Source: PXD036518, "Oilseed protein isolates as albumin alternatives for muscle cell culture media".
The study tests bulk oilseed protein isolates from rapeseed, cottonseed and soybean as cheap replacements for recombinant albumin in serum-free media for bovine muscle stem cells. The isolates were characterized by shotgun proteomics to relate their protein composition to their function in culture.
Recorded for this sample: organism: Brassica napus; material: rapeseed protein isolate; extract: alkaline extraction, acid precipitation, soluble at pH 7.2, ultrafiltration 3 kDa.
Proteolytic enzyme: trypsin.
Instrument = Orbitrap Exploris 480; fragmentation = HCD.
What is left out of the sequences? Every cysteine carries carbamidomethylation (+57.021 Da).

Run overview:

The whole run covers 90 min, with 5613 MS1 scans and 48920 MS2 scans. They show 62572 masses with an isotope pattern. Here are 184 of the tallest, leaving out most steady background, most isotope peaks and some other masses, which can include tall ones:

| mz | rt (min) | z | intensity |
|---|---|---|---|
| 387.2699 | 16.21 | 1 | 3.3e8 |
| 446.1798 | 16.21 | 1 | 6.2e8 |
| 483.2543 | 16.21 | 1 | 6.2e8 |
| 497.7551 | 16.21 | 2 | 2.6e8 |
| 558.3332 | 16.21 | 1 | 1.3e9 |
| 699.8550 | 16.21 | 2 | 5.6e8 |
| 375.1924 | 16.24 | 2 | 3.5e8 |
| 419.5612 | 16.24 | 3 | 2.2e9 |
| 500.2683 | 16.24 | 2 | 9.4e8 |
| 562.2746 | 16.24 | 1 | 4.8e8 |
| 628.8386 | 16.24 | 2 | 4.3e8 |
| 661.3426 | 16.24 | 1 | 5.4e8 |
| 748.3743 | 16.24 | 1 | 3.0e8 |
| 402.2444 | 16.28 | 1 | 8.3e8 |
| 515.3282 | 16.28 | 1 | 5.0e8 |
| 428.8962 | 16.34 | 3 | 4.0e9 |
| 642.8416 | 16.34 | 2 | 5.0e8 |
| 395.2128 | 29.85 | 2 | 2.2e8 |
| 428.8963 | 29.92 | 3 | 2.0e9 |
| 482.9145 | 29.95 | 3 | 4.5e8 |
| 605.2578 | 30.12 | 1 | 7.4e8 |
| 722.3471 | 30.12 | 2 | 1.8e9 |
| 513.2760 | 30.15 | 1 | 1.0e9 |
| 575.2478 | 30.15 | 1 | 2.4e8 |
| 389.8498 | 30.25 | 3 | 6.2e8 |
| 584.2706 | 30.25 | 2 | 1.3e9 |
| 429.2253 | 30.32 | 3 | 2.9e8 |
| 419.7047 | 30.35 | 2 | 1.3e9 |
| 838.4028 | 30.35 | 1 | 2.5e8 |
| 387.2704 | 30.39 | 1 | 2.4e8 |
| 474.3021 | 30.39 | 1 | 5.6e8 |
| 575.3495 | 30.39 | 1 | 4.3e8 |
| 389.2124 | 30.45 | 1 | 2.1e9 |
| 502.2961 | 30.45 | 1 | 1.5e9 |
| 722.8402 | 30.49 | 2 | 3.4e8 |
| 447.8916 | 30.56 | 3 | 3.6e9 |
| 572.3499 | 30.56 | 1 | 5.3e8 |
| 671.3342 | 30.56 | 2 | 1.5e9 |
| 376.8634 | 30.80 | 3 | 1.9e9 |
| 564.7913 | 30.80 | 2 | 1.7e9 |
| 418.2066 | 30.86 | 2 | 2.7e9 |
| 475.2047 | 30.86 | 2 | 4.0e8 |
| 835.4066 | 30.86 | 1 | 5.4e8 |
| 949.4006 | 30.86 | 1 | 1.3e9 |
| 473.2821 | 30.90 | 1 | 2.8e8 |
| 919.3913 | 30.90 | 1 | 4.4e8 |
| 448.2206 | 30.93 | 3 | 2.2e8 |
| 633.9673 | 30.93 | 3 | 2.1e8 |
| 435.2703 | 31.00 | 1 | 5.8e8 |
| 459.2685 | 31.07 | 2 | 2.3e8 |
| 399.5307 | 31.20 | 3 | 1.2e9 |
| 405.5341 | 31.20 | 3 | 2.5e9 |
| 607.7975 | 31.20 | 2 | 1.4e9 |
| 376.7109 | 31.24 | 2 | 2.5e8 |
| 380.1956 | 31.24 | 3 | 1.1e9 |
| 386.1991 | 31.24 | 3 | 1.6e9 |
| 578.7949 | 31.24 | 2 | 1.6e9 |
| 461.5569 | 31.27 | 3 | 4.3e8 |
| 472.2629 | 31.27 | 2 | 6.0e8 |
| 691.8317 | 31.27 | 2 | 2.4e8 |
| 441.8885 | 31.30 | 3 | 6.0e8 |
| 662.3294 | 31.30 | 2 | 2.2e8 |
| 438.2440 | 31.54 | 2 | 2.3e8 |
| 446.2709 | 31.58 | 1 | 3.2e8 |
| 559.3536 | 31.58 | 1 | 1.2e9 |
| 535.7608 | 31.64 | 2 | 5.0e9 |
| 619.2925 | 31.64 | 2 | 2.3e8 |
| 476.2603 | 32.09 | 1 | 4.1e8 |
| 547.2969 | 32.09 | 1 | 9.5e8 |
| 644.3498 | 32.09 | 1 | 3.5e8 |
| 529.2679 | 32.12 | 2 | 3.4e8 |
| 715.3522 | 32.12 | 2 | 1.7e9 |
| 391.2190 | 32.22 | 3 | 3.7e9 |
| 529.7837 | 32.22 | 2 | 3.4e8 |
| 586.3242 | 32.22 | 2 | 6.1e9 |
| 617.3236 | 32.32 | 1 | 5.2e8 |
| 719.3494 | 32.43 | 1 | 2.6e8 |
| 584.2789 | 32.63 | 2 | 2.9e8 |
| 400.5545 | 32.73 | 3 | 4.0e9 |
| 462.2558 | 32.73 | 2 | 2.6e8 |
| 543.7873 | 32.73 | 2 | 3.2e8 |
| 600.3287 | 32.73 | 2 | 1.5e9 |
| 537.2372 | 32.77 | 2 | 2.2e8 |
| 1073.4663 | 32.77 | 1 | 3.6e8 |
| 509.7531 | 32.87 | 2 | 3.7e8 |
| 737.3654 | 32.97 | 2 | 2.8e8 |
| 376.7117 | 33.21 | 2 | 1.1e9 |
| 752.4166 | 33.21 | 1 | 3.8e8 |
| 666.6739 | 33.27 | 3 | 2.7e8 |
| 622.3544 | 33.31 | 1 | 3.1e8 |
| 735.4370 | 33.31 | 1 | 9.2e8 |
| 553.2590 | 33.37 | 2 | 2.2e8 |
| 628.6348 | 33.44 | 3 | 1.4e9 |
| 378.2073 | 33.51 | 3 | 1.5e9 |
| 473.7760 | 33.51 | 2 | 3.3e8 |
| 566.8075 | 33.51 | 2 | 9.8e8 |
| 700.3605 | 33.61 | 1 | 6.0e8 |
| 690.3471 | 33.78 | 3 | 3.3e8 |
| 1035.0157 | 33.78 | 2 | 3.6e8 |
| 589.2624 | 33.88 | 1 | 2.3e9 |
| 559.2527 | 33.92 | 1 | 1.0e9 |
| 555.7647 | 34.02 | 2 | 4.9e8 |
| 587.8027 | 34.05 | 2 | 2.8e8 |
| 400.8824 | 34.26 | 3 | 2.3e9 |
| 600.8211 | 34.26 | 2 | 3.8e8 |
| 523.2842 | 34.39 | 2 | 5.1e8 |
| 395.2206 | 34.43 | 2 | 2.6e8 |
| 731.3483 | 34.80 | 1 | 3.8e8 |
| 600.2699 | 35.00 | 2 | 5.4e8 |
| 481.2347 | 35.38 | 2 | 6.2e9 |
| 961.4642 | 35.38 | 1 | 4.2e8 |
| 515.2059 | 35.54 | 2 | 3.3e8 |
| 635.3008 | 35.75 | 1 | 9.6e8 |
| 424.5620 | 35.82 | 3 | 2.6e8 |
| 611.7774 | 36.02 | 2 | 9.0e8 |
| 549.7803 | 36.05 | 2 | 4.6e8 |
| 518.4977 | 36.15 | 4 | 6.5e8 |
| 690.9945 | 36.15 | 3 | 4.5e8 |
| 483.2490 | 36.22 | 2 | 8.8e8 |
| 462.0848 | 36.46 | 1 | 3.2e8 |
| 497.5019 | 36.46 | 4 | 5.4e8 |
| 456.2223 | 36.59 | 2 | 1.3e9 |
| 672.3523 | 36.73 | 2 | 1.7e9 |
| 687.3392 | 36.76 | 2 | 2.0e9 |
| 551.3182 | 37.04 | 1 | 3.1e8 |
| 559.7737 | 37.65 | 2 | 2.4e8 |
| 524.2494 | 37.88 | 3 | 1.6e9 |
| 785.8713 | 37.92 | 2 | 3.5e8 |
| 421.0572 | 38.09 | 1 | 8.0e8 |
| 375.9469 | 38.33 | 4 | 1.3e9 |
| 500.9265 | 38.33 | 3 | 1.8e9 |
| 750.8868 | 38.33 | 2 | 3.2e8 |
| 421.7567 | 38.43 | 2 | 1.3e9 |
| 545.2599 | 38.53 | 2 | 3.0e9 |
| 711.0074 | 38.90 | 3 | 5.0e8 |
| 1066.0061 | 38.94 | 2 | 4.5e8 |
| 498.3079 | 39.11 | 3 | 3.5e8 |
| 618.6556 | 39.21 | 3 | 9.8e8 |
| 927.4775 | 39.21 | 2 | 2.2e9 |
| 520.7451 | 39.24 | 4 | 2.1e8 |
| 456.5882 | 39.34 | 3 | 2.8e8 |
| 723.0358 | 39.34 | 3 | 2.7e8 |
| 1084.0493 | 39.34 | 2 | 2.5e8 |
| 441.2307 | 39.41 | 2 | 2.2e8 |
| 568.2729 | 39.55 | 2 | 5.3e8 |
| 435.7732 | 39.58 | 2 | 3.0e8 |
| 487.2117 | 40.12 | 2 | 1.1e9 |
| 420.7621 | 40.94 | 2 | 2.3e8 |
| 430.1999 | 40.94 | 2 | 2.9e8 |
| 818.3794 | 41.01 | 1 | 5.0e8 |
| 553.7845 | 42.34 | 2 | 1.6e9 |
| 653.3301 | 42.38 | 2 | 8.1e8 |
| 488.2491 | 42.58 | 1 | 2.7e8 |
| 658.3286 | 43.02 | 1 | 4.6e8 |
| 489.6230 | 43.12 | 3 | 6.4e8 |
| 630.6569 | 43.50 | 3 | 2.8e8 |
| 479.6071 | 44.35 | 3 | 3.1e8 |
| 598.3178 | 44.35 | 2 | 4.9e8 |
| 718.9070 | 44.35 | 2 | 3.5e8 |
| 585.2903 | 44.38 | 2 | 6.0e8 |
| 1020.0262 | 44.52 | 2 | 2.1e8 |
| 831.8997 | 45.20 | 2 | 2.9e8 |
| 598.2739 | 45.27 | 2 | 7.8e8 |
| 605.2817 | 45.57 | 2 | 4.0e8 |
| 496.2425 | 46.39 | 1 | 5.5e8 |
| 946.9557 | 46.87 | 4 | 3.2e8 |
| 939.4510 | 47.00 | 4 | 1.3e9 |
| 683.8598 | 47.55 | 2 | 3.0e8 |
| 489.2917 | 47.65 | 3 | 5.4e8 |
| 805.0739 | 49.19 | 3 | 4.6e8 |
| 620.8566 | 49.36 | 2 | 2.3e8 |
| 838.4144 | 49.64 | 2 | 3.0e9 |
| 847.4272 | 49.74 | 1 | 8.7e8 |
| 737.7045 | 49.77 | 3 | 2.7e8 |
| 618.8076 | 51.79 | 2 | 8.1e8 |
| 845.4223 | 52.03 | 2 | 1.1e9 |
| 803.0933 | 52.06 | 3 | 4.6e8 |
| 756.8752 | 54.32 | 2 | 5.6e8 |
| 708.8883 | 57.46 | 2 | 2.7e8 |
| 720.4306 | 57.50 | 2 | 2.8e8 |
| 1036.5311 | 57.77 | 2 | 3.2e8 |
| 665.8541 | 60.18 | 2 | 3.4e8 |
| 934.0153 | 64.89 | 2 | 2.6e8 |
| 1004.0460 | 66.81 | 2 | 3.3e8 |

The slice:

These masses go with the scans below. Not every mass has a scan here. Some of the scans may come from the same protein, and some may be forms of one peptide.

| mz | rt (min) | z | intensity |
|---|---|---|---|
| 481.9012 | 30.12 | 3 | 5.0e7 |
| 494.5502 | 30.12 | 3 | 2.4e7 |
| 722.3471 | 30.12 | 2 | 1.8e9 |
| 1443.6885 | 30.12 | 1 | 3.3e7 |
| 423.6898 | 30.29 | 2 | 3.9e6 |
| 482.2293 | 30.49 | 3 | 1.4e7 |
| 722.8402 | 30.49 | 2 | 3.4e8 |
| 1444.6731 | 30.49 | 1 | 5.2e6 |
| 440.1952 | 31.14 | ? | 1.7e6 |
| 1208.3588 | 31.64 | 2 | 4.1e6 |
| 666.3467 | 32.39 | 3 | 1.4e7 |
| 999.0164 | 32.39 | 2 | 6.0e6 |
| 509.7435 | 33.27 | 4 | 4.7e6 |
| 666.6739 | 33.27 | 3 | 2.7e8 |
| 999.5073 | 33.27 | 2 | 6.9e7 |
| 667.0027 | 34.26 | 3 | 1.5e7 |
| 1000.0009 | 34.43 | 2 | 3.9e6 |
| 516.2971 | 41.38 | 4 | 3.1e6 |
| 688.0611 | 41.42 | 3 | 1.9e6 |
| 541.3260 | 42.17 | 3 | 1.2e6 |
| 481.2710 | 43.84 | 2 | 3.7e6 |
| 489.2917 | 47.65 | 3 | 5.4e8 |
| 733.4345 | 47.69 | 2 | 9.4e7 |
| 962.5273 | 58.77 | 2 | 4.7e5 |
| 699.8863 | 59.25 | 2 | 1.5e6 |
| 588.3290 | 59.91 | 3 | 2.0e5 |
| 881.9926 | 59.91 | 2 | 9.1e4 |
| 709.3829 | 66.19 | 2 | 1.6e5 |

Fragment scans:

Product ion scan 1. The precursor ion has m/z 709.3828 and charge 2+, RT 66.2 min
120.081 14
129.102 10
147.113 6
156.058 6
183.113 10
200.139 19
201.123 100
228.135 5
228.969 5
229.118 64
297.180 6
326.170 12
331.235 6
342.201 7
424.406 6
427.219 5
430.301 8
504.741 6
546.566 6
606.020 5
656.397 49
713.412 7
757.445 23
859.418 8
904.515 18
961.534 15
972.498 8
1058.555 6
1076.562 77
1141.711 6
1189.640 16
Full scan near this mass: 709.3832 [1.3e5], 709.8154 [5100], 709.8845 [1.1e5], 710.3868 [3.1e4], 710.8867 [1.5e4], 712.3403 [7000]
Peak assignments: imm F (120.081); y1-H2O+ (129.102); y1+ (147.113); y2-H2O+ (200.139); a2+ (201.123); b2+ (229.118); internal PEV (326.170); y3+ (331.235); b3+ (342.201); internal TPEV (427.219); y4+ (430.301); y6+ (656.397); y7+ (757.445); b8+ (859.418); y8+ (904.515); y9+ (961.534); y10-H2O+ (1058.555); y10+ (1076.562); y11+ (1189.640)
Best candidate: N[+0.9840]ILN[+0.9840]GFTPEVLAK
Estimated confidence: fairly confident, 95%
Other contenders: none

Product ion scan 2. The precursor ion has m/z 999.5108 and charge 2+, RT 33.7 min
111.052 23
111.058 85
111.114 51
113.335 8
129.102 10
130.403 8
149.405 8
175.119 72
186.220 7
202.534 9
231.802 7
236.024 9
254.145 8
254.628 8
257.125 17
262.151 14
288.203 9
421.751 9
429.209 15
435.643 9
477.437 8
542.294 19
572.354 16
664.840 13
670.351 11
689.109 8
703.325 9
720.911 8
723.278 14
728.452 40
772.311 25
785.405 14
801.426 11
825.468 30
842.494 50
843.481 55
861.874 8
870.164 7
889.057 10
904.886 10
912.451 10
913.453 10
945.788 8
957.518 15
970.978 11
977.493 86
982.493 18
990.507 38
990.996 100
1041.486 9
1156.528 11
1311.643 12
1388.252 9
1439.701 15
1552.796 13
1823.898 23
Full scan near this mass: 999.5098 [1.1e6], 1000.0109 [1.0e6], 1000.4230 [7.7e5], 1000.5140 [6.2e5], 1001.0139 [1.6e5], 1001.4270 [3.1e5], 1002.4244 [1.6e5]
Peak assignments: y1+ (175.119); internal QQ (257.125); y2+ (288.203); b4+ (429.209); b5+ (542.294); y5+ (572.354); y11++ (664.840); b6+ (670.351); y6+ (728.452); y13++ (785.405); y7-NH3+ (825.468); y7+ (842.494); b8+ (912.451); b8+ M+1 (913.453); y8+ (957.518); prec-H2O++ (990.507); prec-NH3++ (990.996); b9+ (1041.486); b10+ (1156.528); y11-NH3+ (1311.643); y12-NH3+ (1439.701); y13-NH3+ (1552.796); b16+ (1823.898)
Best candidate: TAQQLQNQEDNRGNIIR
Estimated confidence: confident, 99%
Other contenders: none

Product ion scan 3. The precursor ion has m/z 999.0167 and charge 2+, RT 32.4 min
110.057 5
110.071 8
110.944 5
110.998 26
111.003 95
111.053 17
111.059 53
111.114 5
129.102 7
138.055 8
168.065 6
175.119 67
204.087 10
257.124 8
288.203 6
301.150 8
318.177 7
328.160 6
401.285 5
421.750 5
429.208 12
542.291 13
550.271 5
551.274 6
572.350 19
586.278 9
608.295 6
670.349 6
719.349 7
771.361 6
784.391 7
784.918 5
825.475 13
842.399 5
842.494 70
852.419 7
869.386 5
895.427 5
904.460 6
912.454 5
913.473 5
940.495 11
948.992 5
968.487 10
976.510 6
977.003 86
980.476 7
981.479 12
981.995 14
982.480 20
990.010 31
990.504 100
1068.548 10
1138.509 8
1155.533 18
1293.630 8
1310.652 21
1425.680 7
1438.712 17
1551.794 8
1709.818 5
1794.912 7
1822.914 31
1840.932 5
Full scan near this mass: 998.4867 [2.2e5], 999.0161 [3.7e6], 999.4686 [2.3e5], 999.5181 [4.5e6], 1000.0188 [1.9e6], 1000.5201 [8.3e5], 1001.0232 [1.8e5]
Peak assignments: y1+ (175.119); internal QQ (257.124); y2+ (288.203); b3+ (301.150); internal AQQ (328.160); y3+ (401.285); b4+ (429.208); b5+ (542.291); y5+ (572.350); b6+ (670.349); b7+ (784.391); y13++ (784.918); y7-NH3+ (825.475); y7+ (842.494); b8-NH3+ (895.427); y15-NH3++ (904.460); b8+ (912.454); y8-NH3+ (940.495); prec-H2O++ (990.010); prec-NH3++ (990.504); y9-NH3+ (1068.548); b10-NH3+ (1138.509); b10+ (1155.533); y11-NH3+ (1310.652); b12+ (1425.680); y12-NH3+ (1438.712); y13-NH3+ (1551.794); b15+ (1709.818); a16+ (1794.912); b16+ (1822.914)
Best candidate: TAQQLQNQQDNRGNIIR
Estimated confidence: confident, 99%
Other contenders: none

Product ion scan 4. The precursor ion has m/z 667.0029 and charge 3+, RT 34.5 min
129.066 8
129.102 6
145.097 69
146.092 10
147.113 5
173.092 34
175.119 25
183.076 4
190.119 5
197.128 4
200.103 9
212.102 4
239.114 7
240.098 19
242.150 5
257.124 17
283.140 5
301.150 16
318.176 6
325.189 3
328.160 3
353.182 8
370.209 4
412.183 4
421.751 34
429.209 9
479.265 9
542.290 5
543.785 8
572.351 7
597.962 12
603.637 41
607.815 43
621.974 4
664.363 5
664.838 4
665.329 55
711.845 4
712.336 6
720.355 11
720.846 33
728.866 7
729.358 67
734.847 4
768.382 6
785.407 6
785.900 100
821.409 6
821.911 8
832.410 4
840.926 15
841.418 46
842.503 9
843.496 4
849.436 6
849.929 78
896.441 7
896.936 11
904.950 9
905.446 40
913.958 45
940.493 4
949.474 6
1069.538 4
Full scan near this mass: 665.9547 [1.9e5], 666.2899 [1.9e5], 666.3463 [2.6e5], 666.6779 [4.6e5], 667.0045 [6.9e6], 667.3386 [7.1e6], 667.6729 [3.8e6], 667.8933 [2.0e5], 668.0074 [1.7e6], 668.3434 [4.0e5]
Against scan 3, the neutral mass is about 1.97 Da heavier. Shared peaks include scan 3's b3+, b4+, b5+, y1+ and y5+. Moved by the same mass, divided by the ion's charge: scan 3's y13++ to 785.900.
Peak assignments: a2+ (145.097); b2+ (173.092); y1+ (175.119); internal AQ (200.103); internal QL (242.150); internal QQ (257.124); b3-H2O+ (283.140); b3+ (301.150); internal AQQ (328.160); internal QQL (370.209); b4-NH3+ (412.183); y7++ (421.751); b4+ (429.209); y8++ (479.265); b5+ (542.290); y9++ (543.785); y5+ (572.351); y10++ (607.815); y11++ (665.329); y12-H2O++ (720.355); y12-NH3++ (720.846); y12++ (729.358); y13++ (785.900); y14-H2O++ (840.926); y14-NH3++ (841.418); y14++ (849.929); y15-H2O++ (904.950); y15-NH3++ (905.446); y15++ (913.958); y8-NH3+ (940.493); y16++ (949.474); y9-NH3+ (1069.538)
Best candidate: TAQQLQN[+0.9840]QQ[+0.9840]DNRGNIIR
Estimated confidence: fairly confident, 90%
Other contenders: none

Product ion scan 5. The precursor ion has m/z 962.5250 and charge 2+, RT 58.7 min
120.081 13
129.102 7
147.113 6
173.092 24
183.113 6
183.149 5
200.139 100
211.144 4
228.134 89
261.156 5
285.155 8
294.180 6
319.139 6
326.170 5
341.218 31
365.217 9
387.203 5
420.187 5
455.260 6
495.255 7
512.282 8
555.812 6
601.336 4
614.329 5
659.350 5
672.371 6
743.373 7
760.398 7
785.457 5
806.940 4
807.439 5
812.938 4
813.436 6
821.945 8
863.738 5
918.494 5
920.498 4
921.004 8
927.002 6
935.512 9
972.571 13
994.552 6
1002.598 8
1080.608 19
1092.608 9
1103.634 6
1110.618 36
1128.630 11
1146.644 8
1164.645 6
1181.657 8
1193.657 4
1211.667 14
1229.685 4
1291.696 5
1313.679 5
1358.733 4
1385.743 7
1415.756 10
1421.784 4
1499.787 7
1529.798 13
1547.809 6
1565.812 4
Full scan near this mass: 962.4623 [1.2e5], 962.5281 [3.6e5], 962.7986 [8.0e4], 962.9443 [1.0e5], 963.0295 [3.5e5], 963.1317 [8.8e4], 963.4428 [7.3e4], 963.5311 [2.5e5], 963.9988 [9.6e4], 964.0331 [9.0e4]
Peak assignments: imm F (120.081); y1-H2O+ (129.102); y1+ (147.113); a2+ (200.139); b2+ (228.134); internal LNG (285.155); y2+ (294.180); internal NGF (319.139); internal PEV (326.170); b3+ (341.218); y3+ (365.217); internal NGFT (420.187); b4+ (455.260); b5-NH3+ (495.255); b5+ (512.282); b6+ (659.350); b7-NH3+ (743.373); b7+ (760.398); y9-H2O+ (1146.644); y9+ (1164.645); y13-H2O+ (1565.812)
Best candidate: NILNGFTPEVLAK[+162.0528]AFK
Estimated confidence: leaning, 80%
Other contenders: another sequence or form - doubtful, 20%

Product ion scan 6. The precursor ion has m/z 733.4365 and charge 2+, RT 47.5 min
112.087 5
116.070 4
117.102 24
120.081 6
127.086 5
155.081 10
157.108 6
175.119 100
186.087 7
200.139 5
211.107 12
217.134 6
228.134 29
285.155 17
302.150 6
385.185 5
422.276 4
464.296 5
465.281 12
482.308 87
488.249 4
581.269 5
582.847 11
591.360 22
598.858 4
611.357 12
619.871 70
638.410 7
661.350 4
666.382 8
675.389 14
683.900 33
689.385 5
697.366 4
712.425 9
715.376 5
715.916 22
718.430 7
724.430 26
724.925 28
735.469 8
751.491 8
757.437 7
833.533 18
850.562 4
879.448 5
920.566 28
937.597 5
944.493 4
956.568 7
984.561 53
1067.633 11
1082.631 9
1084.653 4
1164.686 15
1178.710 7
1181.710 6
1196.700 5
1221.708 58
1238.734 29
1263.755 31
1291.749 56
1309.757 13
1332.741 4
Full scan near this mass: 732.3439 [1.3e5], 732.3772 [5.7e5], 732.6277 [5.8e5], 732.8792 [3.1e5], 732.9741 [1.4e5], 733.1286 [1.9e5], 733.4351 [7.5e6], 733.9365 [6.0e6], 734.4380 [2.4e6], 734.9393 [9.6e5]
Peak assignments: imm R-NH3 (112.087); imm F (120.081); internal GP-CO (127.086); internal GP (155.081); y1-H2O+ (157.108); y1+ (175.119); internal QG (186.087); a2+ (200.139); b2-NH3+ (211.107); b2+ (228.134); b3+ (285.155); internal GPF (302.150); y4-H2O+ (464.296); y4-NH3+ (465.281); y4+ (482.308); y10-NH3++ (582.847); y10++ (591.360); y11-NH3++ (611.357); y11++ (619.871); y5+ (638.410); y12-NH3++ (675.389); y12++ (683.900); b7-H2O+ (697.366); b7+ (715.376); prec-H2O++ (724.430); prec-NH3++ (724.925); y6+ (751.491); y7-NH3+ (833.533); y7+ (850.562); y8-NH3+ (920.566); y8+ (937.597); a9+ (956.568); b9+ (984.561); y9-NH3+ (1067.633); y9+ (1084.653); y10-NH3+ (1164.686); y10+ (1181.710); y11-NH3+ (1221.708); y11+ (1238.734); a12+ (1263.755); b12+ (1291.749)
Best candidate: VQGPFSVIRPPLR
Estimated confidence: confident, 99%
Other contenders: none

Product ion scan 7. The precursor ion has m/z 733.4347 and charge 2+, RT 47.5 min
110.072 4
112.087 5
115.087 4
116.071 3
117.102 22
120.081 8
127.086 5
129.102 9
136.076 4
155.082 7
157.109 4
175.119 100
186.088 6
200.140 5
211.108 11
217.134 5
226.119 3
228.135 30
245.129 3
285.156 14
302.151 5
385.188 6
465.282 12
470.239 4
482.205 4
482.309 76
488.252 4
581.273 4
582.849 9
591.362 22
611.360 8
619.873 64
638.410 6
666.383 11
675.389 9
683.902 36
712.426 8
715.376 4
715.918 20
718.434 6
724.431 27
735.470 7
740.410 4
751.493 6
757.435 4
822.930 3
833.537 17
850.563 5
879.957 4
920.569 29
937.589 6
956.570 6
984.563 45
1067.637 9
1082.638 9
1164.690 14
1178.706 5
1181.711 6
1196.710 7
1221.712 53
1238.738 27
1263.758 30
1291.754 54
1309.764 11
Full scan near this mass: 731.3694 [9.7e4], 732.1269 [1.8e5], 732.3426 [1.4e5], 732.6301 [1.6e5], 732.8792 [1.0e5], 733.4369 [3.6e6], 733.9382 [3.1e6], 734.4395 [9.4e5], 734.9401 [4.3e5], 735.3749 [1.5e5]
The same precursor as scan 6 and at about the same time. The peaks in common include that scan's y6+, y7+, y8+, y10+, y10++, y11+, y11++ and y12++.
Peak assignments: imm R-NH3 (112.087); imm F (120.081); internal GP-CO (127.086); internal GP (155.082); y1-H2O+ (157.109); y1+ (175.119); internal QG (186.088); a2+ (200.140); b2-NH3+ (211.108); internal PF-CO (217.134); b2+ (228.135); internal PF (245.129); b3+ (285.156); internal GPF (302.151); y4-NH3+ (465.282); y4+ (482.309); y10-NH3++ (582.849); y10++ (591.362); y11-NH3++ (611.360); y11++ (619.873); y5+ (638.410); y12-NH3++ (675.389); y12++ (683.902); b7+ (715.376); prec-H2O++ (724.431); y6+ (751.493); y7-NH3+ (833.537); y7+ (850.563); y8-NH3+ (920.569); y8+ (937.589); a9+ (956.570); b9+ (984.563); y9-NH3+ (1067.637); y10-NH3+ (1164.690); y10+ (1181.711); y11-NH3+ (1221.712); y11+ (1238.738); a12+ (1263.758); b12+ (1291.754)
Best candidate: VQGPFSVIRPPLR
Estimated confidence: confident, 99%
Other contenders: none

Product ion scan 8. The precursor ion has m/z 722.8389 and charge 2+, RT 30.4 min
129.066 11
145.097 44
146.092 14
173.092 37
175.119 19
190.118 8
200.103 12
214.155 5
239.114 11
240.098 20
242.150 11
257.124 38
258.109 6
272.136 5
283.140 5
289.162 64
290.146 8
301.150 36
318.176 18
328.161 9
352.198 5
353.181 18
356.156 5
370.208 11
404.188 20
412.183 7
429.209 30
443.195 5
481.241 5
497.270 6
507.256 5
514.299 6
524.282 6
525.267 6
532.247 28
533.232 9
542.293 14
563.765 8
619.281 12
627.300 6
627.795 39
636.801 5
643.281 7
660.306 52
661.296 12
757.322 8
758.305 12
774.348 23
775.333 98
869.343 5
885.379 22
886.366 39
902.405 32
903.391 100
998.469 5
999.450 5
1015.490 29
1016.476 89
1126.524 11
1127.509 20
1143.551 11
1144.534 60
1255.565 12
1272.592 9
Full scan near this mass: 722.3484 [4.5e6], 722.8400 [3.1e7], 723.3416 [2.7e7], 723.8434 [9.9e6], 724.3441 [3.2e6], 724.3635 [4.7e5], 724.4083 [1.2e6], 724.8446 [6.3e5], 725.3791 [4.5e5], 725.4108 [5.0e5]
Against scan 2, this peptide measures about 553.34 Da lighter. The peaks in common include that scan's b4+, b5+ and y1+.
Peak assignments: a2+ (145.097); b2+ (173.092); y1+ (175.119); internal AQ (200.103); internal QL-CO (214.155); internal QE-H2O (240.098); internal QL (242.150); internal QQ (257.124); internal QE (258.109); y2-NH3+ (272.136); b3-H2O+ (283.140); y2+ (289.162); b3+ (301.150); internal AQQ (328.161); internal QQL (370.208); y3+ (404.188); b4-NH3+ (412.183); b4+ (429.209); y7-H2O++ (443.195); a5+ (514.299); b5-H2O+ (524.282); b5-NH3+ (525.267); y4+ (533.232); b5+ (542.293); y9-H2O++ (563.765); y10-H2O++ (627.795); y10++ (636.801); y5-H2O+ (643.281); y5+ (661.296); y6-H2O+ (757.322); y6-NH3+ (758.305); y6+ (775.333); y7-H2O+ (885.379); y7-NH3+ (886.366); y7+ (903.391); y8-H2O+ (998.469); y8-NH3+ (999.450); y8+ (1016.476); y9-H2O+ (1126.524); y9-NH3+ (1127.509); y9+ (1144.534); y10-NH3+ (1255.565); y10+ (1272.592)
Best candidate: TAQQLQNQEDNR
Estimated confidence: confident, 99%
Other contenders: none

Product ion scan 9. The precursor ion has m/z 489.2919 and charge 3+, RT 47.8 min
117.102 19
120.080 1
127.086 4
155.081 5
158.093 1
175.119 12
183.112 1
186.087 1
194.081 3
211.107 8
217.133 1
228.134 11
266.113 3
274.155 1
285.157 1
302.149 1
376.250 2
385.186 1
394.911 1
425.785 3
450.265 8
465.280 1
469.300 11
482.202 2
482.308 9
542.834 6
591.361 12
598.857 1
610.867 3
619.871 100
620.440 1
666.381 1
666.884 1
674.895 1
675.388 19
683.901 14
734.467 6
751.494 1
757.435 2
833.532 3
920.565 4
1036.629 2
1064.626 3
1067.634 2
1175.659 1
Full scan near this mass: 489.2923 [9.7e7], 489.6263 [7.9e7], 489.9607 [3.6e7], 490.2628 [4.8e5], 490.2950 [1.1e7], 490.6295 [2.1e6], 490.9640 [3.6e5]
Same neutral mass as scan 7, in a different charge state and at about the same time. Recurring here: scan 7's b2+, b3+, y1+, y4+, y6+, y10++, y11++ and y12++.
Peak assignments: imm F (120.080); internal GP-CO (127.086); internal GP (155.081); y1-NH3+ (158.093); y1+ (175.119); internal QG (186.087); b2-NH3+ (211.107); b2+ (228.134); b3+ (285.157); internal GPF (302.149); y6++ (376.250); y7++ (425.785); y4-NH3+ (465.280); y8++ (469.300); y4+ (482.308); y9++ (542.834); y10++ (591.361); y11-H2O++ (610.867); y11++ (619.871); y12-H2O++ (674.895); y12-NH3++ (675.388); y12++ (683.901); y6-NH3+ (734.467); y6+ (751.494); y7-NH3+ (833.532); y8-NH3+ (920.565); y9-NH3+ (1067.634)
Best candidate: VQGPFSVIRPPLR
Estimated confidence: confident, 99%
Other contenders: none

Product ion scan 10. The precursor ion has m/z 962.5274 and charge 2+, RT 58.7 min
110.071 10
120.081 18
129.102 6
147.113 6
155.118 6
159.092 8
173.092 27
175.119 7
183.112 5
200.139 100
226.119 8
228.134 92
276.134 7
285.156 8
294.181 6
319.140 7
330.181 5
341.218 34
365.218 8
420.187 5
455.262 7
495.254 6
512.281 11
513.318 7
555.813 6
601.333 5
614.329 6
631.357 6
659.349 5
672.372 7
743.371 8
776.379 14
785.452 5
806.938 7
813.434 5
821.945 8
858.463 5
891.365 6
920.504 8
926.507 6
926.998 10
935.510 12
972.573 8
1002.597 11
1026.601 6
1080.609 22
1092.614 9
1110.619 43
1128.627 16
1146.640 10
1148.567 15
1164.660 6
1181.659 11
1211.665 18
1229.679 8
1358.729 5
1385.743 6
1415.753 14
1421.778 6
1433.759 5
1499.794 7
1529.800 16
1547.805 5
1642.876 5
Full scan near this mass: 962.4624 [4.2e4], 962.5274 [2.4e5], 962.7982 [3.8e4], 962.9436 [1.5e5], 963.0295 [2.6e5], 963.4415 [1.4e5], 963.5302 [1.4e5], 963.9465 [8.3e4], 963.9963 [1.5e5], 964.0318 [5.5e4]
Peak assignments: imm F (120.081); y1-H2O+ (129.102); y1+ (147.113); a2+ (200.139); b2+ (228.134); internal LNG (285.156); y2+ (294.181); internal NGF (319.140); b3+ (341.218); y3+ (365.218); internal NGFT (420.187); b4+ (455.262); b5-NH3+ (495.254); b5+ (512.281); a6+ (631.357); b6+ (659.349); b7-NH3+ (743.371); b14-H2O++ (806.938); y9-H2O+ (1146.640); y9+ (1164.660)
Best candidate: NILNGFTPEVLAK[+162.0528]AFK
Estimated confidence: leaning, 80%
Other contenders: another sequence or form - doubtful, 20%

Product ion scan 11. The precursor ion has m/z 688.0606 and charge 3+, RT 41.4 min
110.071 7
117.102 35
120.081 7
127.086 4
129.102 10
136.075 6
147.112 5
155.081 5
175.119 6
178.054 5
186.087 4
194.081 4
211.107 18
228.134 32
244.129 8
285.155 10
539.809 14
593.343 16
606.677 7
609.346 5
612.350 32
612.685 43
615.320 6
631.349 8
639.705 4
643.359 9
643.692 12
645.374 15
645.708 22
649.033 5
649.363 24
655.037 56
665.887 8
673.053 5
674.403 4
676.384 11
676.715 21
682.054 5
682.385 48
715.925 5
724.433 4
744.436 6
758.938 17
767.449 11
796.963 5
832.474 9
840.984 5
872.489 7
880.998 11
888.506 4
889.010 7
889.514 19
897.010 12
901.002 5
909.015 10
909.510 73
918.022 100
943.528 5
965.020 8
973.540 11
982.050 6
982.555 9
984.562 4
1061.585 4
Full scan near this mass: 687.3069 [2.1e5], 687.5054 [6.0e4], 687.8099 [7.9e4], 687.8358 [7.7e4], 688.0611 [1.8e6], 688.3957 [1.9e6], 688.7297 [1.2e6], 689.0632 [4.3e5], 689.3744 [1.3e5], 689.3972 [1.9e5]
Relative to scan 6, this peptide measures about 596.30 Da heavier. Recurring here: that scan's b2+, b3+ and b9+. Shifted by that mass, divided by the ion's charge: that scan's y10++ to 889.514 (y15++ here), y11++ to 918.022 (y16++ here), y12++ to 982.050 (y17++ here).
Peak assignments: imm F (120.081); internal GP-CO (127.086); internal GP (155.081); internal QG (186.087); b2-NH3+ (211.107); b2+ (228.134); y2+ (244.129); b3+ (285.155); y9++ (539.809); y15+++ (593.343); y10-NH3++ (609.346); y16+++ (612.350); y16+++ M+1 (612.685); y5+ (615.320); y17+++ (655.037); y11-NH3++ (665.887); y11++ (674.403); prec-H2O+++ (682.054); prec-NH3+++ (682.385); b13++ (724.433); b14-H2O++ (758.938); y13++ (767.449); y14-NH3++ (832.474); y14++ (840.984); y15-NH3++ (880.998); y15++ (889.514); y16-H2O++ (909.015); y16-NH3++ (909.510); y16++ (918.022); y17-NH3++ (973.540); y17++ (982.050); y17++ M+1 (982.555); b9+ (984.562); y9-NH3+ (1061.585)
Best candidate: VQGPFSVIRPPLRSQRPQ
Estimated confidence: confident, 99%
Other contenders: none

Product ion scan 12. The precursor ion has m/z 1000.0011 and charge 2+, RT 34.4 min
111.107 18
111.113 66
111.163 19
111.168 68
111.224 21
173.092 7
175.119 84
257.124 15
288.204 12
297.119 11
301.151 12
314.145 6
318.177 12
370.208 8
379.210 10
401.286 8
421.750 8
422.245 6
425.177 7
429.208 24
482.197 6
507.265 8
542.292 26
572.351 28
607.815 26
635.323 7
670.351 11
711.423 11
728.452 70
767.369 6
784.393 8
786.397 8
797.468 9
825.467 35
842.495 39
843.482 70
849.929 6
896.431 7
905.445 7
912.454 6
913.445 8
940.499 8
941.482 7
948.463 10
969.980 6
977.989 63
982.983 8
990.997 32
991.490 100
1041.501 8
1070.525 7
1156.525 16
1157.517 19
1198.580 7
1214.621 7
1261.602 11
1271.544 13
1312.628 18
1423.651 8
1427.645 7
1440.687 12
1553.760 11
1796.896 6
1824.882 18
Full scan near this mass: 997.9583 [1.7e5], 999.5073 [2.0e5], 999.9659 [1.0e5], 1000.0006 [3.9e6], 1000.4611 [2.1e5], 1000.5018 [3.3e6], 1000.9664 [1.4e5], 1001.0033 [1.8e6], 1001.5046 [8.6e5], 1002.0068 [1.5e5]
Same neutral mass as scan 4, in a different charge state and at about the same time. A modification may sit on another residue here, which would move the fragments between the two sites. The peaks in common include that scan's b2+, b3+, b4+, b5+, y1+, y5+ and y14++.
Peak assignments: b2+ (173.092); y1+ (175.119); internal QQ (257.124); y2+ (288.204); b3+ (301.151); internal QQL (370.208); y3+ (401.286); b4+ (429.208); b5+ (542.292); y5+ (572.351); b6+ (670.351); y6-NH3+ (711.423); y6+ (728.452); b7-NH3+ (767.369); b7+ (784.393); y7+ (843.482); y14++ (849.929); y15-NH3++ (905.445); b8+ (912.454); y8-H2O+ (940.499); y8-NH3+ (941.482); prec-H2O++ (990.997); prec-NH3++ (991.490); b9+ (1041.501); y9-NH3+ (1070.525); b10+ (1156.525); y10-NH3+ (1198.580); b11+ (1271.544); y11-NH3+ (1312.628); b12+ (1427.645); y12-NH3+ (1440.687); y13-NH3+ (1553.760); a16+ (1796.896); b16+ (1824.882)
Best candidate: TAQQLQNQQ[+0.9840]DN[+0.9840]RGNIIR
Estimated confidence: fairly confident, 95%
Other contenders: none

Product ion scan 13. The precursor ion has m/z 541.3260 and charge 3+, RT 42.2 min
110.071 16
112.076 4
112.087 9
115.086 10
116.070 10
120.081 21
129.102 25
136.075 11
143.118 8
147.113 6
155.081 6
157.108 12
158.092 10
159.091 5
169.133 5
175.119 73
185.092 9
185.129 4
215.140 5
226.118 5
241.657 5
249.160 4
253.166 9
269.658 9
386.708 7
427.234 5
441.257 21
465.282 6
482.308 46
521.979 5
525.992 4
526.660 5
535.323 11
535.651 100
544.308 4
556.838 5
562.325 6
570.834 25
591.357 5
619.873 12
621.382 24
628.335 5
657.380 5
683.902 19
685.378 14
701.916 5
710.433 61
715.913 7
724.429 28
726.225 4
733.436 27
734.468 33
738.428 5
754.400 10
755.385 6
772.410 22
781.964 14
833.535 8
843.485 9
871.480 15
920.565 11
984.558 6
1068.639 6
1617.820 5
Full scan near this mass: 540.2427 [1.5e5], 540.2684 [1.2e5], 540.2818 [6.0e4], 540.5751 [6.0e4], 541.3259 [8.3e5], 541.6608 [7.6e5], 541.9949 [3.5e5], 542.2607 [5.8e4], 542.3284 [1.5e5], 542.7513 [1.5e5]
Compared with scan 6, this peptide measures about 156.10 Da heavier. Recurring here: scan 6's y1+, y4+, y10++, y11++ and y12++. Moved by the same mass: that scan's b3+ to 441.257 (b4+ here), b7+ to 871.480 (b8+ here).
Peak assignments: imm R-NH3 (112.087); b2-NH3++ (120.081); internal GP (155.081); y1-H2O+ (157.108); y1-NH3+ (158.092); y1+ (175.119); y4++ (241.657); b5++ (269.658); b7++ (386.708); b8-H2O++ (427.234); b4+ (441.257); y4-NH3+ (465.282); y4+ (482.308); prec-H2O+++ (535.323); prec-NH3+++ (535.651); b10-NH3++ (562.325); b10++ (570.834); y10++ (591.357); y11++ (619.873); y5-NH3+ (621.382); a6+ (657.380); y12++ (683.902); b6+ (685.378); b13-NH3++ (715.913); b13++ (724.429); y13++ (733.436); y6-NH3+ (734.468); b7-H2O+ (754.400); b7-NH3+ (755.385); b7+ (772.410); y7-NH3+ (833.535); a8+ (843.485); b8+ (871.480); y8-NH3+ (920.565); b9+ (984.558)
Best candidate: RVQGPFSVIRPPLR
Estimated confidence: confident, 99%
Other contenders: none

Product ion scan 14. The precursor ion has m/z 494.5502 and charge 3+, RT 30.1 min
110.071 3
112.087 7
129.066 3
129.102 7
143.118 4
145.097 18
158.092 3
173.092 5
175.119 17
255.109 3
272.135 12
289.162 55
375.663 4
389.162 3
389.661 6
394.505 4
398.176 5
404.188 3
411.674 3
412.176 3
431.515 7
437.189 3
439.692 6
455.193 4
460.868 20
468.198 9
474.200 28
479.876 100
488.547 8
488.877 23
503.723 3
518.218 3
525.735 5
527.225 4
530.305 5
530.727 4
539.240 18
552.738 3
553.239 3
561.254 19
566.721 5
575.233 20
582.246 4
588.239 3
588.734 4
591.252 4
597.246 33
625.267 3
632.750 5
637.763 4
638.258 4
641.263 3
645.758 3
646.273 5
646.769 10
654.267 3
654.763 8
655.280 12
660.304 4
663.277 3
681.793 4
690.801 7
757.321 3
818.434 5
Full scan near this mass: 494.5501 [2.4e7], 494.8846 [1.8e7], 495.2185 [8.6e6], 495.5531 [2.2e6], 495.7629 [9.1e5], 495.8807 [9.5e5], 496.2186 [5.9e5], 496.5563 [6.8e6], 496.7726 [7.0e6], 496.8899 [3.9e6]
Peak assignments: no ion series assigned
Best candidate: no peptide assigned

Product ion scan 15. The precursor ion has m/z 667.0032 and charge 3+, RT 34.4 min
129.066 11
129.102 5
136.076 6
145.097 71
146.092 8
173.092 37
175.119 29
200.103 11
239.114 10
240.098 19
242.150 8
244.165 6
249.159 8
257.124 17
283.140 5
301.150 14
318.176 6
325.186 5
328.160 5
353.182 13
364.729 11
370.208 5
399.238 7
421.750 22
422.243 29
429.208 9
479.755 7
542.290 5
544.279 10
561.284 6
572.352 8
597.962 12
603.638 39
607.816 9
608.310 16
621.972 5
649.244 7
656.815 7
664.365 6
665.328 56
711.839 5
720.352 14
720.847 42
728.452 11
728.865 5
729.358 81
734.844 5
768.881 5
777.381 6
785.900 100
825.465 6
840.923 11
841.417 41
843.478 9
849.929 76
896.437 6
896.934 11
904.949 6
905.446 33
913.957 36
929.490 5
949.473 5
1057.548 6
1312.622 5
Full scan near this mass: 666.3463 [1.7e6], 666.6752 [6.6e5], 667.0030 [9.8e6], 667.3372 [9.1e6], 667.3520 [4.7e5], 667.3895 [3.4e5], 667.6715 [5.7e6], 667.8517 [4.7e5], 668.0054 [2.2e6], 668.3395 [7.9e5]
The same neutral mass as scan 12, in a different charge state and at about the same time. Recurring here: that scan's b3+, b4+, b5+, y1+, y5+, y6+, y7+ and y14++.
Peak assignments: a2+ (145.097); b2+ (173.092); y1+ (175.119); internal AQ (200.103); internal QL (242.150); internal QQ (257.124); b3-H2O+ (283.140); b3+ (301.150); internal AQQ (328.160); y6++ (364.729); internal QQL (370.208); y7++ (422.243); b4+ (429.208); y8++ (479.755); b5+ (542.290); y9++ (544.279); y5+ (572.352); y10++ (608.310); y11-NH3++ (656.815); y11++ (665.328); y12-H2O++ (720.352); y12-NH3++ (720.847); y6+ (728.452); y12++ (729.358); y13-NH3++ (777.381); y13++ (785.900); y14-H2O++ (840.923); y14-NH3++ (841.417); y7+ (843.478); y14++ (849.929); y15-H2O++ (904.949); y15-NH3++ (905.446); y15++ (913.957); y16++ (949.473); y11-NH3+ (1312.622)
Best candidate: TAQQLQNQQ[+0.9840]DN[+0.9840]RGNIIR
Estimated confidence: leaning, 70%
Other contenders: TAQQLQN[+0.9840]QQDN[+0.9840]RGNIIR - doubtful, 15%; TAQQLQNQ[+0.9840]QDN[+0.9840]RGNIIR - doubtful, 10%
The site of the modification is ambiguous.

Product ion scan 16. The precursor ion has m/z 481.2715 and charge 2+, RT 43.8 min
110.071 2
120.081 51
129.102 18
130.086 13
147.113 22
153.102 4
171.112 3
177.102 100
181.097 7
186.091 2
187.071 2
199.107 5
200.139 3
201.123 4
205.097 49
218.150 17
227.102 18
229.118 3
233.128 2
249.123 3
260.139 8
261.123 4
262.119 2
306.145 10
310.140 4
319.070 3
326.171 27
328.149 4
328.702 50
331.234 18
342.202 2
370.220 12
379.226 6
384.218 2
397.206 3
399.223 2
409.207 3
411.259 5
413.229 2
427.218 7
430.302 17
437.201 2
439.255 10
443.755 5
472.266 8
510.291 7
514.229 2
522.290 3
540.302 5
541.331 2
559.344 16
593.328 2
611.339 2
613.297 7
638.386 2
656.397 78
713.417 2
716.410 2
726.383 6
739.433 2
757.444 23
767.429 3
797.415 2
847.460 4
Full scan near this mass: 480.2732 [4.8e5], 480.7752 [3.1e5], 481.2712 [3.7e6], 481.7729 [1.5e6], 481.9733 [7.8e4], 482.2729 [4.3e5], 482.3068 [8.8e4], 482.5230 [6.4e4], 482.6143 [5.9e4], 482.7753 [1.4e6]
Compared with scan 1, the neutral mass is about 456.22 Da lighter. Recurring here: scan 1's y1+, y3+, y4+, y6+ and y7+.
Peak assignments: imm F (120.081); y1-H2O+ (129.102); y1-NH3+ (130.086); y1+ (147.113); internal TP-CO (171.112); a2+ (177.102); internal TP-H2O (181.097); internal TP (199.107); y2-H2O+ (200.139); y2-NH3+ (201.123); b2+ (205.097); y2+ (218.150); internal PE (227.102); internal EV (229.118); internal FT (249.123); b3+ (306.145); internal TPE-H2O (310.140); internal PEV (326.171); internal TPE (328.149); y6++ (328.702); y3+ (331.234); internal EVL (342.202); y7-H2O++ (370.220); y7++ (379.226); internal TPEV (427.218); y4+ (430.302); internal PEVL (439.255); y8-H2O++ (443.755); prec-H2O++ (472.266); internal PEVLA (510.291); b5-H2O+ (514.229); y5-H2O+ (541.331); y5+ (559.344); b6-H2O+ (613.297); y6-H2O+ (638.386); y6+ (656.397); b7-H2O+ (726.383); y7-H2O+ (739.433); y7+ (757.444); b8-H2O+ (797.415)
Best candidate: GFTPEVLAK
Estimated confidence: confident, 99%
Other contenders: none

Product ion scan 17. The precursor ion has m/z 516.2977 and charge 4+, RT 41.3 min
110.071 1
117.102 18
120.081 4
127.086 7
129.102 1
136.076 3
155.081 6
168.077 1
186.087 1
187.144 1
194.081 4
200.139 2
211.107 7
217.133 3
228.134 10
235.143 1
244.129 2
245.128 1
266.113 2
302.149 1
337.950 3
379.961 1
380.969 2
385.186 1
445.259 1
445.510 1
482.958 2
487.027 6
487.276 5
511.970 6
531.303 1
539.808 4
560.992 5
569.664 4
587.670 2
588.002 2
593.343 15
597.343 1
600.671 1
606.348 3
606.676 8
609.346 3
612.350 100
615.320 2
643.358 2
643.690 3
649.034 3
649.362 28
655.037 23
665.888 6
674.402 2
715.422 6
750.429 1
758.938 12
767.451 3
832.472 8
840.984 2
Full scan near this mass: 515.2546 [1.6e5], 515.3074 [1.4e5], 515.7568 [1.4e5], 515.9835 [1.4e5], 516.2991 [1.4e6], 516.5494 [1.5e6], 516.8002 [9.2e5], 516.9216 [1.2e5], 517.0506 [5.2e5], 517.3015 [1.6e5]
Same neutral mass as scan 11, in a different charge state and at about the same time. Shared peaks include scan 11's y5+, y9++, y11++, y13++, y14++, y15+++, y16+++ and y17+++.
Peak assignments: imm F (120.081); internal GP-CO (127.086); internal GP (155.081); internal QG (186.087); a2+ (200.139); b2-NH3+ (211.107); internal PF-CO (217.133); b2+ (228.134); y2+ (244.129); internal PF (245.128); internal GPF (302.149); y15++++ (445.259); y15++++ M+1 (445.510); y12+++ (482.958); y13+++ (511.970); y9++ (539.808); y14+++ (560.992); y15+++ (593.343); y10-NH3++ (609.346); y16+++ (612.350); y5+ (615.320); y17+++ (655.037); y11-NH3++ (665.888); y11++ (674.402); b13-H2O++ (715.422); b14-H2O++ (758.938); y13++ (767.451); y14-NH3++ (832.472); y14++ (840.984)
Best candidate: VQGPFSVIRPPLRSQRPQ
Estimated confidence: confident, 99%
Other contenders: none

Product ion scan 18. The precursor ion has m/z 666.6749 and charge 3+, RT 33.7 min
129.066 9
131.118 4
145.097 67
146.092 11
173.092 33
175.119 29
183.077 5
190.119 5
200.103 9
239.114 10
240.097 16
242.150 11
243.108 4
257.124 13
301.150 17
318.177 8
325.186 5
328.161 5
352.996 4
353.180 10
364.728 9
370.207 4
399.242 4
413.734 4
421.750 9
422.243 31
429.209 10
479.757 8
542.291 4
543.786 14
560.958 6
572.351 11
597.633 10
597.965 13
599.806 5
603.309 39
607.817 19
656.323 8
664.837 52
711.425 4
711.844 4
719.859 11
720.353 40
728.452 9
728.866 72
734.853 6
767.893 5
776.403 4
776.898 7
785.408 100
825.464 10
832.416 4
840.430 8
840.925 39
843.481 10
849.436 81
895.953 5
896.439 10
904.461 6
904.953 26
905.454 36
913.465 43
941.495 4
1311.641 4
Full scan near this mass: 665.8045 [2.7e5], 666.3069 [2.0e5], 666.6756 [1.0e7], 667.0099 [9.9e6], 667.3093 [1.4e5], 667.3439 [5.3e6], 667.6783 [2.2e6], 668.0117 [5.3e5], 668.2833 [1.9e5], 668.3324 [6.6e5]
Same neutral mass as scan 2, in a different charge state and at about the same time. Shared peaks include scan 2's b4+, b5+, y1+, y5+, y6+, y11++ and y13++.
Peak assignments: a2+ (145.097); b2+ (173.092); y1+ (175.119); internal AQ (200.103); internal QL (242.150); internal QN (243.108); internal QQ (257.124); b3+ (301.150); internal AQQ (328.161); y6++ (364.728); internal QQL (370.207); y7++ (421.750); b4+ (429.209); b5+ (542.291); y9++ (543.786); y5+ (572.351); y10++ (607.817); y11-NH3++ (656.323); y11++ (664.837); y6-NH3+ (711.425); y12-H2O++ (719.859); y12-NH3++ (720.353); y6+ (728.452); y12++ (728.866); y13-H2O++ (776.403); y13-NH3++ (776.898); y13++ (785.408); y7-NH3+ (825.464); y14-H2O++ (840.430); y14-NH3++ (840.925); y14++ (849.436); y15-H2O++ (904.461); y15-NH3++ (904.953); y15-NH3++ M+1 (905.454); y15++ (913.465); y11-NH3+ (1311.641)
Best candidate: TAQQLQNQEDNRGNIIR
Estimated confidence: confident, 99%
Other contenders: none

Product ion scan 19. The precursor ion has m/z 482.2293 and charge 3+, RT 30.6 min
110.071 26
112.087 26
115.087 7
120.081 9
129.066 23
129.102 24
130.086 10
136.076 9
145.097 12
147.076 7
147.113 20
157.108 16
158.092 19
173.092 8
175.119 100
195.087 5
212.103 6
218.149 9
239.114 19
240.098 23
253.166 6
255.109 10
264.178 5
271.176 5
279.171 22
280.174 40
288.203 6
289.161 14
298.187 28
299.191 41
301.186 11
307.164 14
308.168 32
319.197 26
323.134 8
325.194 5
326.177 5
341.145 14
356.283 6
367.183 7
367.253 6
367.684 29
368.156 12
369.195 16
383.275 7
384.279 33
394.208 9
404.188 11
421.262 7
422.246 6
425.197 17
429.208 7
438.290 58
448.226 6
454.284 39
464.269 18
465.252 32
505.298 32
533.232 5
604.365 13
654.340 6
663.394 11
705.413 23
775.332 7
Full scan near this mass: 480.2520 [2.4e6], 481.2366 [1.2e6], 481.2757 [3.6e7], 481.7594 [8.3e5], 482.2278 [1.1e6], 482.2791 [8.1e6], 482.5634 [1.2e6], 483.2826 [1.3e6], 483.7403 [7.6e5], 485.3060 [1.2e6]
Same neutral mass as scan 8, in a different charge state and at about the same time. Shared peaks include that scan's b2+, b4+, y1+, y2+, y3+, y4+ and y6+.
Peak assignments: imm R-NH3 (112.087); a2+ (145.097); y1-H2O+ (157.108); y1-NH3+ (158.092); b2+ (173.092); y1+ (175.119); y2+ (289.161); y3+ (404.188); b4+ (429.208); y4+ (533.232); y6+ (775.332)
Best candidate: TAQQLQNQEDNR
Estimated confidence: confident, 99%
Other contenders: none

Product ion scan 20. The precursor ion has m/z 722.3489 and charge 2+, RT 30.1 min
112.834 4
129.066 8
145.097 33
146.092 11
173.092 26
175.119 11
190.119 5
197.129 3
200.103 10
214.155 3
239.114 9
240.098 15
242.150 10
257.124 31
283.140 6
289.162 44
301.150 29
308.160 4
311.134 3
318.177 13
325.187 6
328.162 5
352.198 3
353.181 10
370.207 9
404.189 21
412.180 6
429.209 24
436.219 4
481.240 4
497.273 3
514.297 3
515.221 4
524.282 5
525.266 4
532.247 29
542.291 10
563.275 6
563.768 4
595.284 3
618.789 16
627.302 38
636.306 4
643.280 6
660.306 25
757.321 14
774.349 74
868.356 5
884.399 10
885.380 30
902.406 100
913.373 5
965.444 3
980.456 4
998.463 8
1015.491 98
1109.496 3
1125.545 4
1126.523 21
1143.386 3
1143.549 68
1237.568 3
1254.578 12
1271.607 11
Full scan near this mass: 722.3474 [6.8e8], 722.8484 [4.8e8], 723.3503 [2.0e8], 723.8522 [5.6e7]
Against scan 3, this peptide measures about 553.34 Da lighter. The peaks in common include that scan's b3+, b4+, b5+ and y1+. Moved by the same mass: that scan's y7+ to 289.162 (y2+ here).
Peak assignments: a2+ (145.097); b2+ (173.092); y1+ (175.119); internal AQ (200.103); internal QL-CO (214.155); internal QL (242.150); internal QQ (257.124); b3-H2O+ (283.140); y2+ (289.162); b3+ (301.150); internal AQQ (328.162); internal QQL (370.207); y3+ (404.189); b4-NH3+ (412.180); b4+ (429.209); a5+ (514.297); y4-NH3+ (515.221); b5-H2O+ (524.282); b5-NH3+ (525.266); y4+ (532.247); b5+ (542.291); y9-H2O++ (563.275); y9-NH3++ (563.768); y10-H2O++ (627.302); y10++ (636.306); y5-NH3+ (643.280); y5+ (660.306); y6-NH3+ (757.321); y6+ (774.349); y7-H2O+ (884.399); y7-NH3+ (885.380); y7+ (902.406); y8-NH3+ (998.463); y8+ (1015.491); y9-H2O+ (1125.545); y9-NH3+ (1126.523); y9+ (1143.549); y10-NH3+ (1254.578); y10+ (1271.607)
Best candidate: TAQQLQNQQDNR
Estimated confidence: confident, 99%
Other contenders: none

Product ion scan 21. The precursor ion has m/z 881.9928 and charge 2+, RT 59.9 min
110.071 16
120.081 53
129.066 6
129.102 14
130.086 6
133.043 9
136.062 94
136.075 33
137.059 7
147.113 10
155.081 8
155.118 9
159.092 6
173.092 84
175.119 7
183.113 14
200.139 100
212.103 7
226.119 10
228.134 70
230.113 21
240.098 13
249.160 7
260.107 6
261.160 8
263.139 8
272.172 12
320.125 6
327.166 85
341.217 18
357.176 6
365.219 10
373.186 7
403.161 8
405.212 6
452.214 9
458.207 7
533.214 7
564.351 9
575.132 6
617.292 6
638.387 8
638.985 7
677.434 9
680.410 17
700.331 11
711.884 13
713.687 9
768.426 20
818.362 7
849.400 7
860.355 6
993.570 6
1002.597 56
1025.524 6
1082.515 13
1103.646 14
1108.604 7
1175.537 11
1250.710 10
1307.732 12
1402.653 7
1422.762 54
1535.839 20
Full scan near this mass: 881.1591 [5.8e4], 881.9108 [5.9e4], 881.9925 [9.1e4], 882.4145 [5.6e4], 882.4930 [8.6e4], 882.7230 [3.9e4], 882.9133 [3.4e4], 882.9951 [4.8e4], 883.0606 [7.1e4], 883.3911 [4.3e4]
Peak assignments: imm F (120.081); y1-H2O+ (129.102); y1-NH3+ (130.086); y1+ (147.113); a2+ (200.139); b2+ (228.134); internal N[+0.9840]GF (320.125); b3+ (341.217); y3+ (365.219); y5+ (564.351); internal PEVLAK (638.387); y6+ (677.434); y13++ (711.884); y14++ (768.426); y9+ (1002.597); y10+ (1103.646); y11+ (1250.710); y12+ (1307.732); y13+ (1422.762); y14+ (1535.839)
Best candidate: NILN[+0.9840]GFTPEVLAKAFK
Estimated confidence: confident, 99%
Other contenders: none

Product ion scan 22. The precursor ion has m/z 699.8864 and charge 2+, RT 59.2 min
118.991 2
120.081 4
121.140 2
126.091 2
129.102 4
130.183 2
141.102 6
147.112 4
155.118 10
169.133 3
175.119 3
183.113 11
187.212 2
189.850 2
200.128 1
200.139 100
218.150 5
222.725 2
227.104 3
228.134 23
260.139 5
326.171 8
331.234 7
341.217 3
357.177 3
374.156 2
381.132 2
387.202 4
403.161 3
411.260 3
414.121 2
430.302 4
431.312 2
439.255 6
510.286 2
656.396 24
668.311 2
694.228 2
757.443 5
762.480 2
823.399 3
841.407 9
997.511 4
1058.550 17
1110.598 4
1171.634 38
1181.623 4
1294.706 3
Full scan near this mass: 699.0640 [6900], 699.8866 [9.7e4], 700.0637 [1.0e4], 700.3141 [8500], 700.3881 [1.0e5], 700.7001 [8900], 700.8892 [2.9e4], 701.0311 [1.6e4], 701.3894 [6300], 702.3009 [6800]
Against scan 1, this peptide measures about 18.99 Da lighter. The peaks in common include that scan's y1+, y3+, y4+, y6+ and y7+.
Peak assignments: imm F (120.081); y1-H2O+ (129.102); y1+ (147.112); a2+ (200.139); y2+ (218.150); internal PE (227.104); b2+ (228.134); internal PEV (326.171); y3+ (331.234); b3+ (341.217); internal N[-17.0265]GFT (403.161); y4+ (430.302); internal PEVL (439.255); y6+ (656.396); y7+ (757.443); b8-NH3+ (823.399); y10+ (1058.550); y11+ (1171.634); b11+ (1181.623)
Best candidate: NILN[-17.0265]GFTPEVLAK
Estimated confidence: leaning, 70%
Other contenders: another sequence or form - doubtful, 30%

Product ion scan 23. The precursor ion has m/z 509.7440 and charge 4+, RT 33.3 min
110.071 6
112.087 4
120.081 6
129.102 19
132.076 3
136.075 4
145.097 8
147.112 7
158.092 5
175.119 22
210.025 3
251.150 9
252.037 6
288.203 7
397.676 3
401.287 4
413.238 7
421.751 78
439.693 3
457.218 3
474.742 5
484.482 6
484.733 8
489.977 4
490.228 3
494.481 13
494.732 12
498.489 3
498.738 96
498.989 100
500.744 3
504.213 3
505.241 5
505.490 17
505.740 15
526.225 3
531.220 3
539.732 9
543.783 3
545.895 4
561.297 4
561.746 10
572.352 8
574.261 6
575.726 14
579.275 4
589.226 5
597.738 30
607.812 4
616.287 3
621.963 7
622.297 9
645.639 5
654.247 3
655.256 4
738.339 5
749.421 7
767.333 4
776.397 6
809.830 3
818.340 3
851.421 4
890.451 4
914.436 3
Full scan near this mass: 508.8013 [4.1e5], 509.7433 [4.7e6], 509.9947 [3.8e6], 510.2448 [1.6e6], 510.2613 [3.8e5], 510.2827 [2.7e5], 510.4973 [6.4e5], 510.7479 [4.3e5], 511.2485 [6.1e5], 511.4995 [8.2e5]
Peak assignments: no ion series assigned
Best candidate: not identified

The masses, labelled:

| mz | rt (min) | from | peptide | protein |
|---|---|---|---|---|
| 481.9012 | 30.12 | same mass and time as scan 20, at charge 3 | TAQQLQNQQDNR | CRUA (or a close relative) |
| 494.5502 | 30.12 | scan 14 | unknown | - |
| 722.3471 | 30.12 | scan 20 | TAQQLQNQQDNR | CRUA (or a close relative) |
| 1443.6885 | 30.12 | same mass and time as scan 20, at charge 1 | TAQQLQNQQDNR | CRUA (or a close relative) |
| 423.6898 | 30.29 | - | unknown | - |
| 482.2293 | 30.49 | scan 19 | TAQQLQNQEDNR | CRUA (or a close relative) |
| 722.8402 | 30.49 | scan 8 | TAQQLQNQEDNR | CRUA (or a close relative) |
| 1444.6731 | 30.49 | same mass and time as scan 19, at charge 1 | TAQQLQNQEDNR | CRUA (or a close relative) |
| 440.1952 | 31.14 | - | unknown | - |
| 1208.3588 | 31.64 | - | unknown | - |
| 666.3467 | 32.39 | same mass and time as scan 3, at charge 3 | TAQQLQNQQDNRGNIIR | CRUA (or a close relative) |
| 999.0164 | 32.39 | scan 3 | TAQQLQNQQDNRGNIIR | CRUA (or a close relative) |
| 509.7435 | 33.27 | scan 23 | unknown | - |
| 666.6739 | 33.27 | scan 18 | TAQQLQNQEDNRGNIIR | CRUA (or a close relative) |
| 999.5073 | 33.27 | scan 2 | TAQQLQNQEDNRGNIIR | CRUA (or a close relative) |
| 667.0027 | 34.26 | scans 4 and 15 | TAQQLQN[+0.9840]QQ[+0.9840]DNRGNIIR | CRUA (or a close relative) |
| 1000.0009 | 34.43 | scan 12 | TAQQLQNQQ[+0.9840]DN[+0.9840]RGNIIR | CRUA (or a close relative) |
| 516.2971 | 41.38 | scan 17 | VQGPFSVIRPPLRSQRPQ | CRUA (or a close relative) |
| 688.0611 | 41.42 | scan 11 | VQGPFSVIRPPLRSQRPQ | CRUA (or a close relative) |
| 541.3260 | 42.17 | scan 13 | RVQGPFSVIRPPLR | CRUA (or a close relative) |
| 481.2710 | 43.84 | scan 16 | GFTPEVLAK | CRUA (or a close relative) |
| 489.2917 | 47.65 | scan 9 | VQGPFSVIRPPLR | CRUA (or a close relative) |
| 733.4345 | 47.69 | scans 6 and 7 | VQGPFSVIRPPLR | CRUA (or a close relative) |
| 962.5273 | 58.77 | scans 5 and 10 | NILNGFTPEVLAK[+162.0528]AFK (uncertain) | CRUA (or a close relative), if the peptide is right |
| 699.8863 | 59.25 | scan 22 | NILN[-17.0265]GFTPEVLAK (uncertain) | CRUA (or a close relative), if the peptide is right |
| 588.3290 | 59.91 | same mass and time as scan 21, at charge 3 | NILN[+0.9840]GFTPEVLAKAFK | CRUA (or a close relative) |
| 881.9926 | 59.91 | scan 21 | NILN[+0.9840]GFTPEVLAKAFK | CRUA (or a close relative) |
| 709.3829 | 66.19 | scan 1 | N[+0.9840]ILN[+0.9840]GFTPEVLAK | CRUA (or a close relative) |

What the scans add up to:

- Scans 1, 2, 3, 4, 6, 7, 8, 9, 11, 12, 13, 15, 16, 17, 18, 19, 20 and 21: 10 peptides of Cruciferin (CRUA, P11090). These scans cover residues 240-255 and 260-294 of its 488 residues. Each could also come from a close relative. Scans 5, 10 and 22 may belong here too.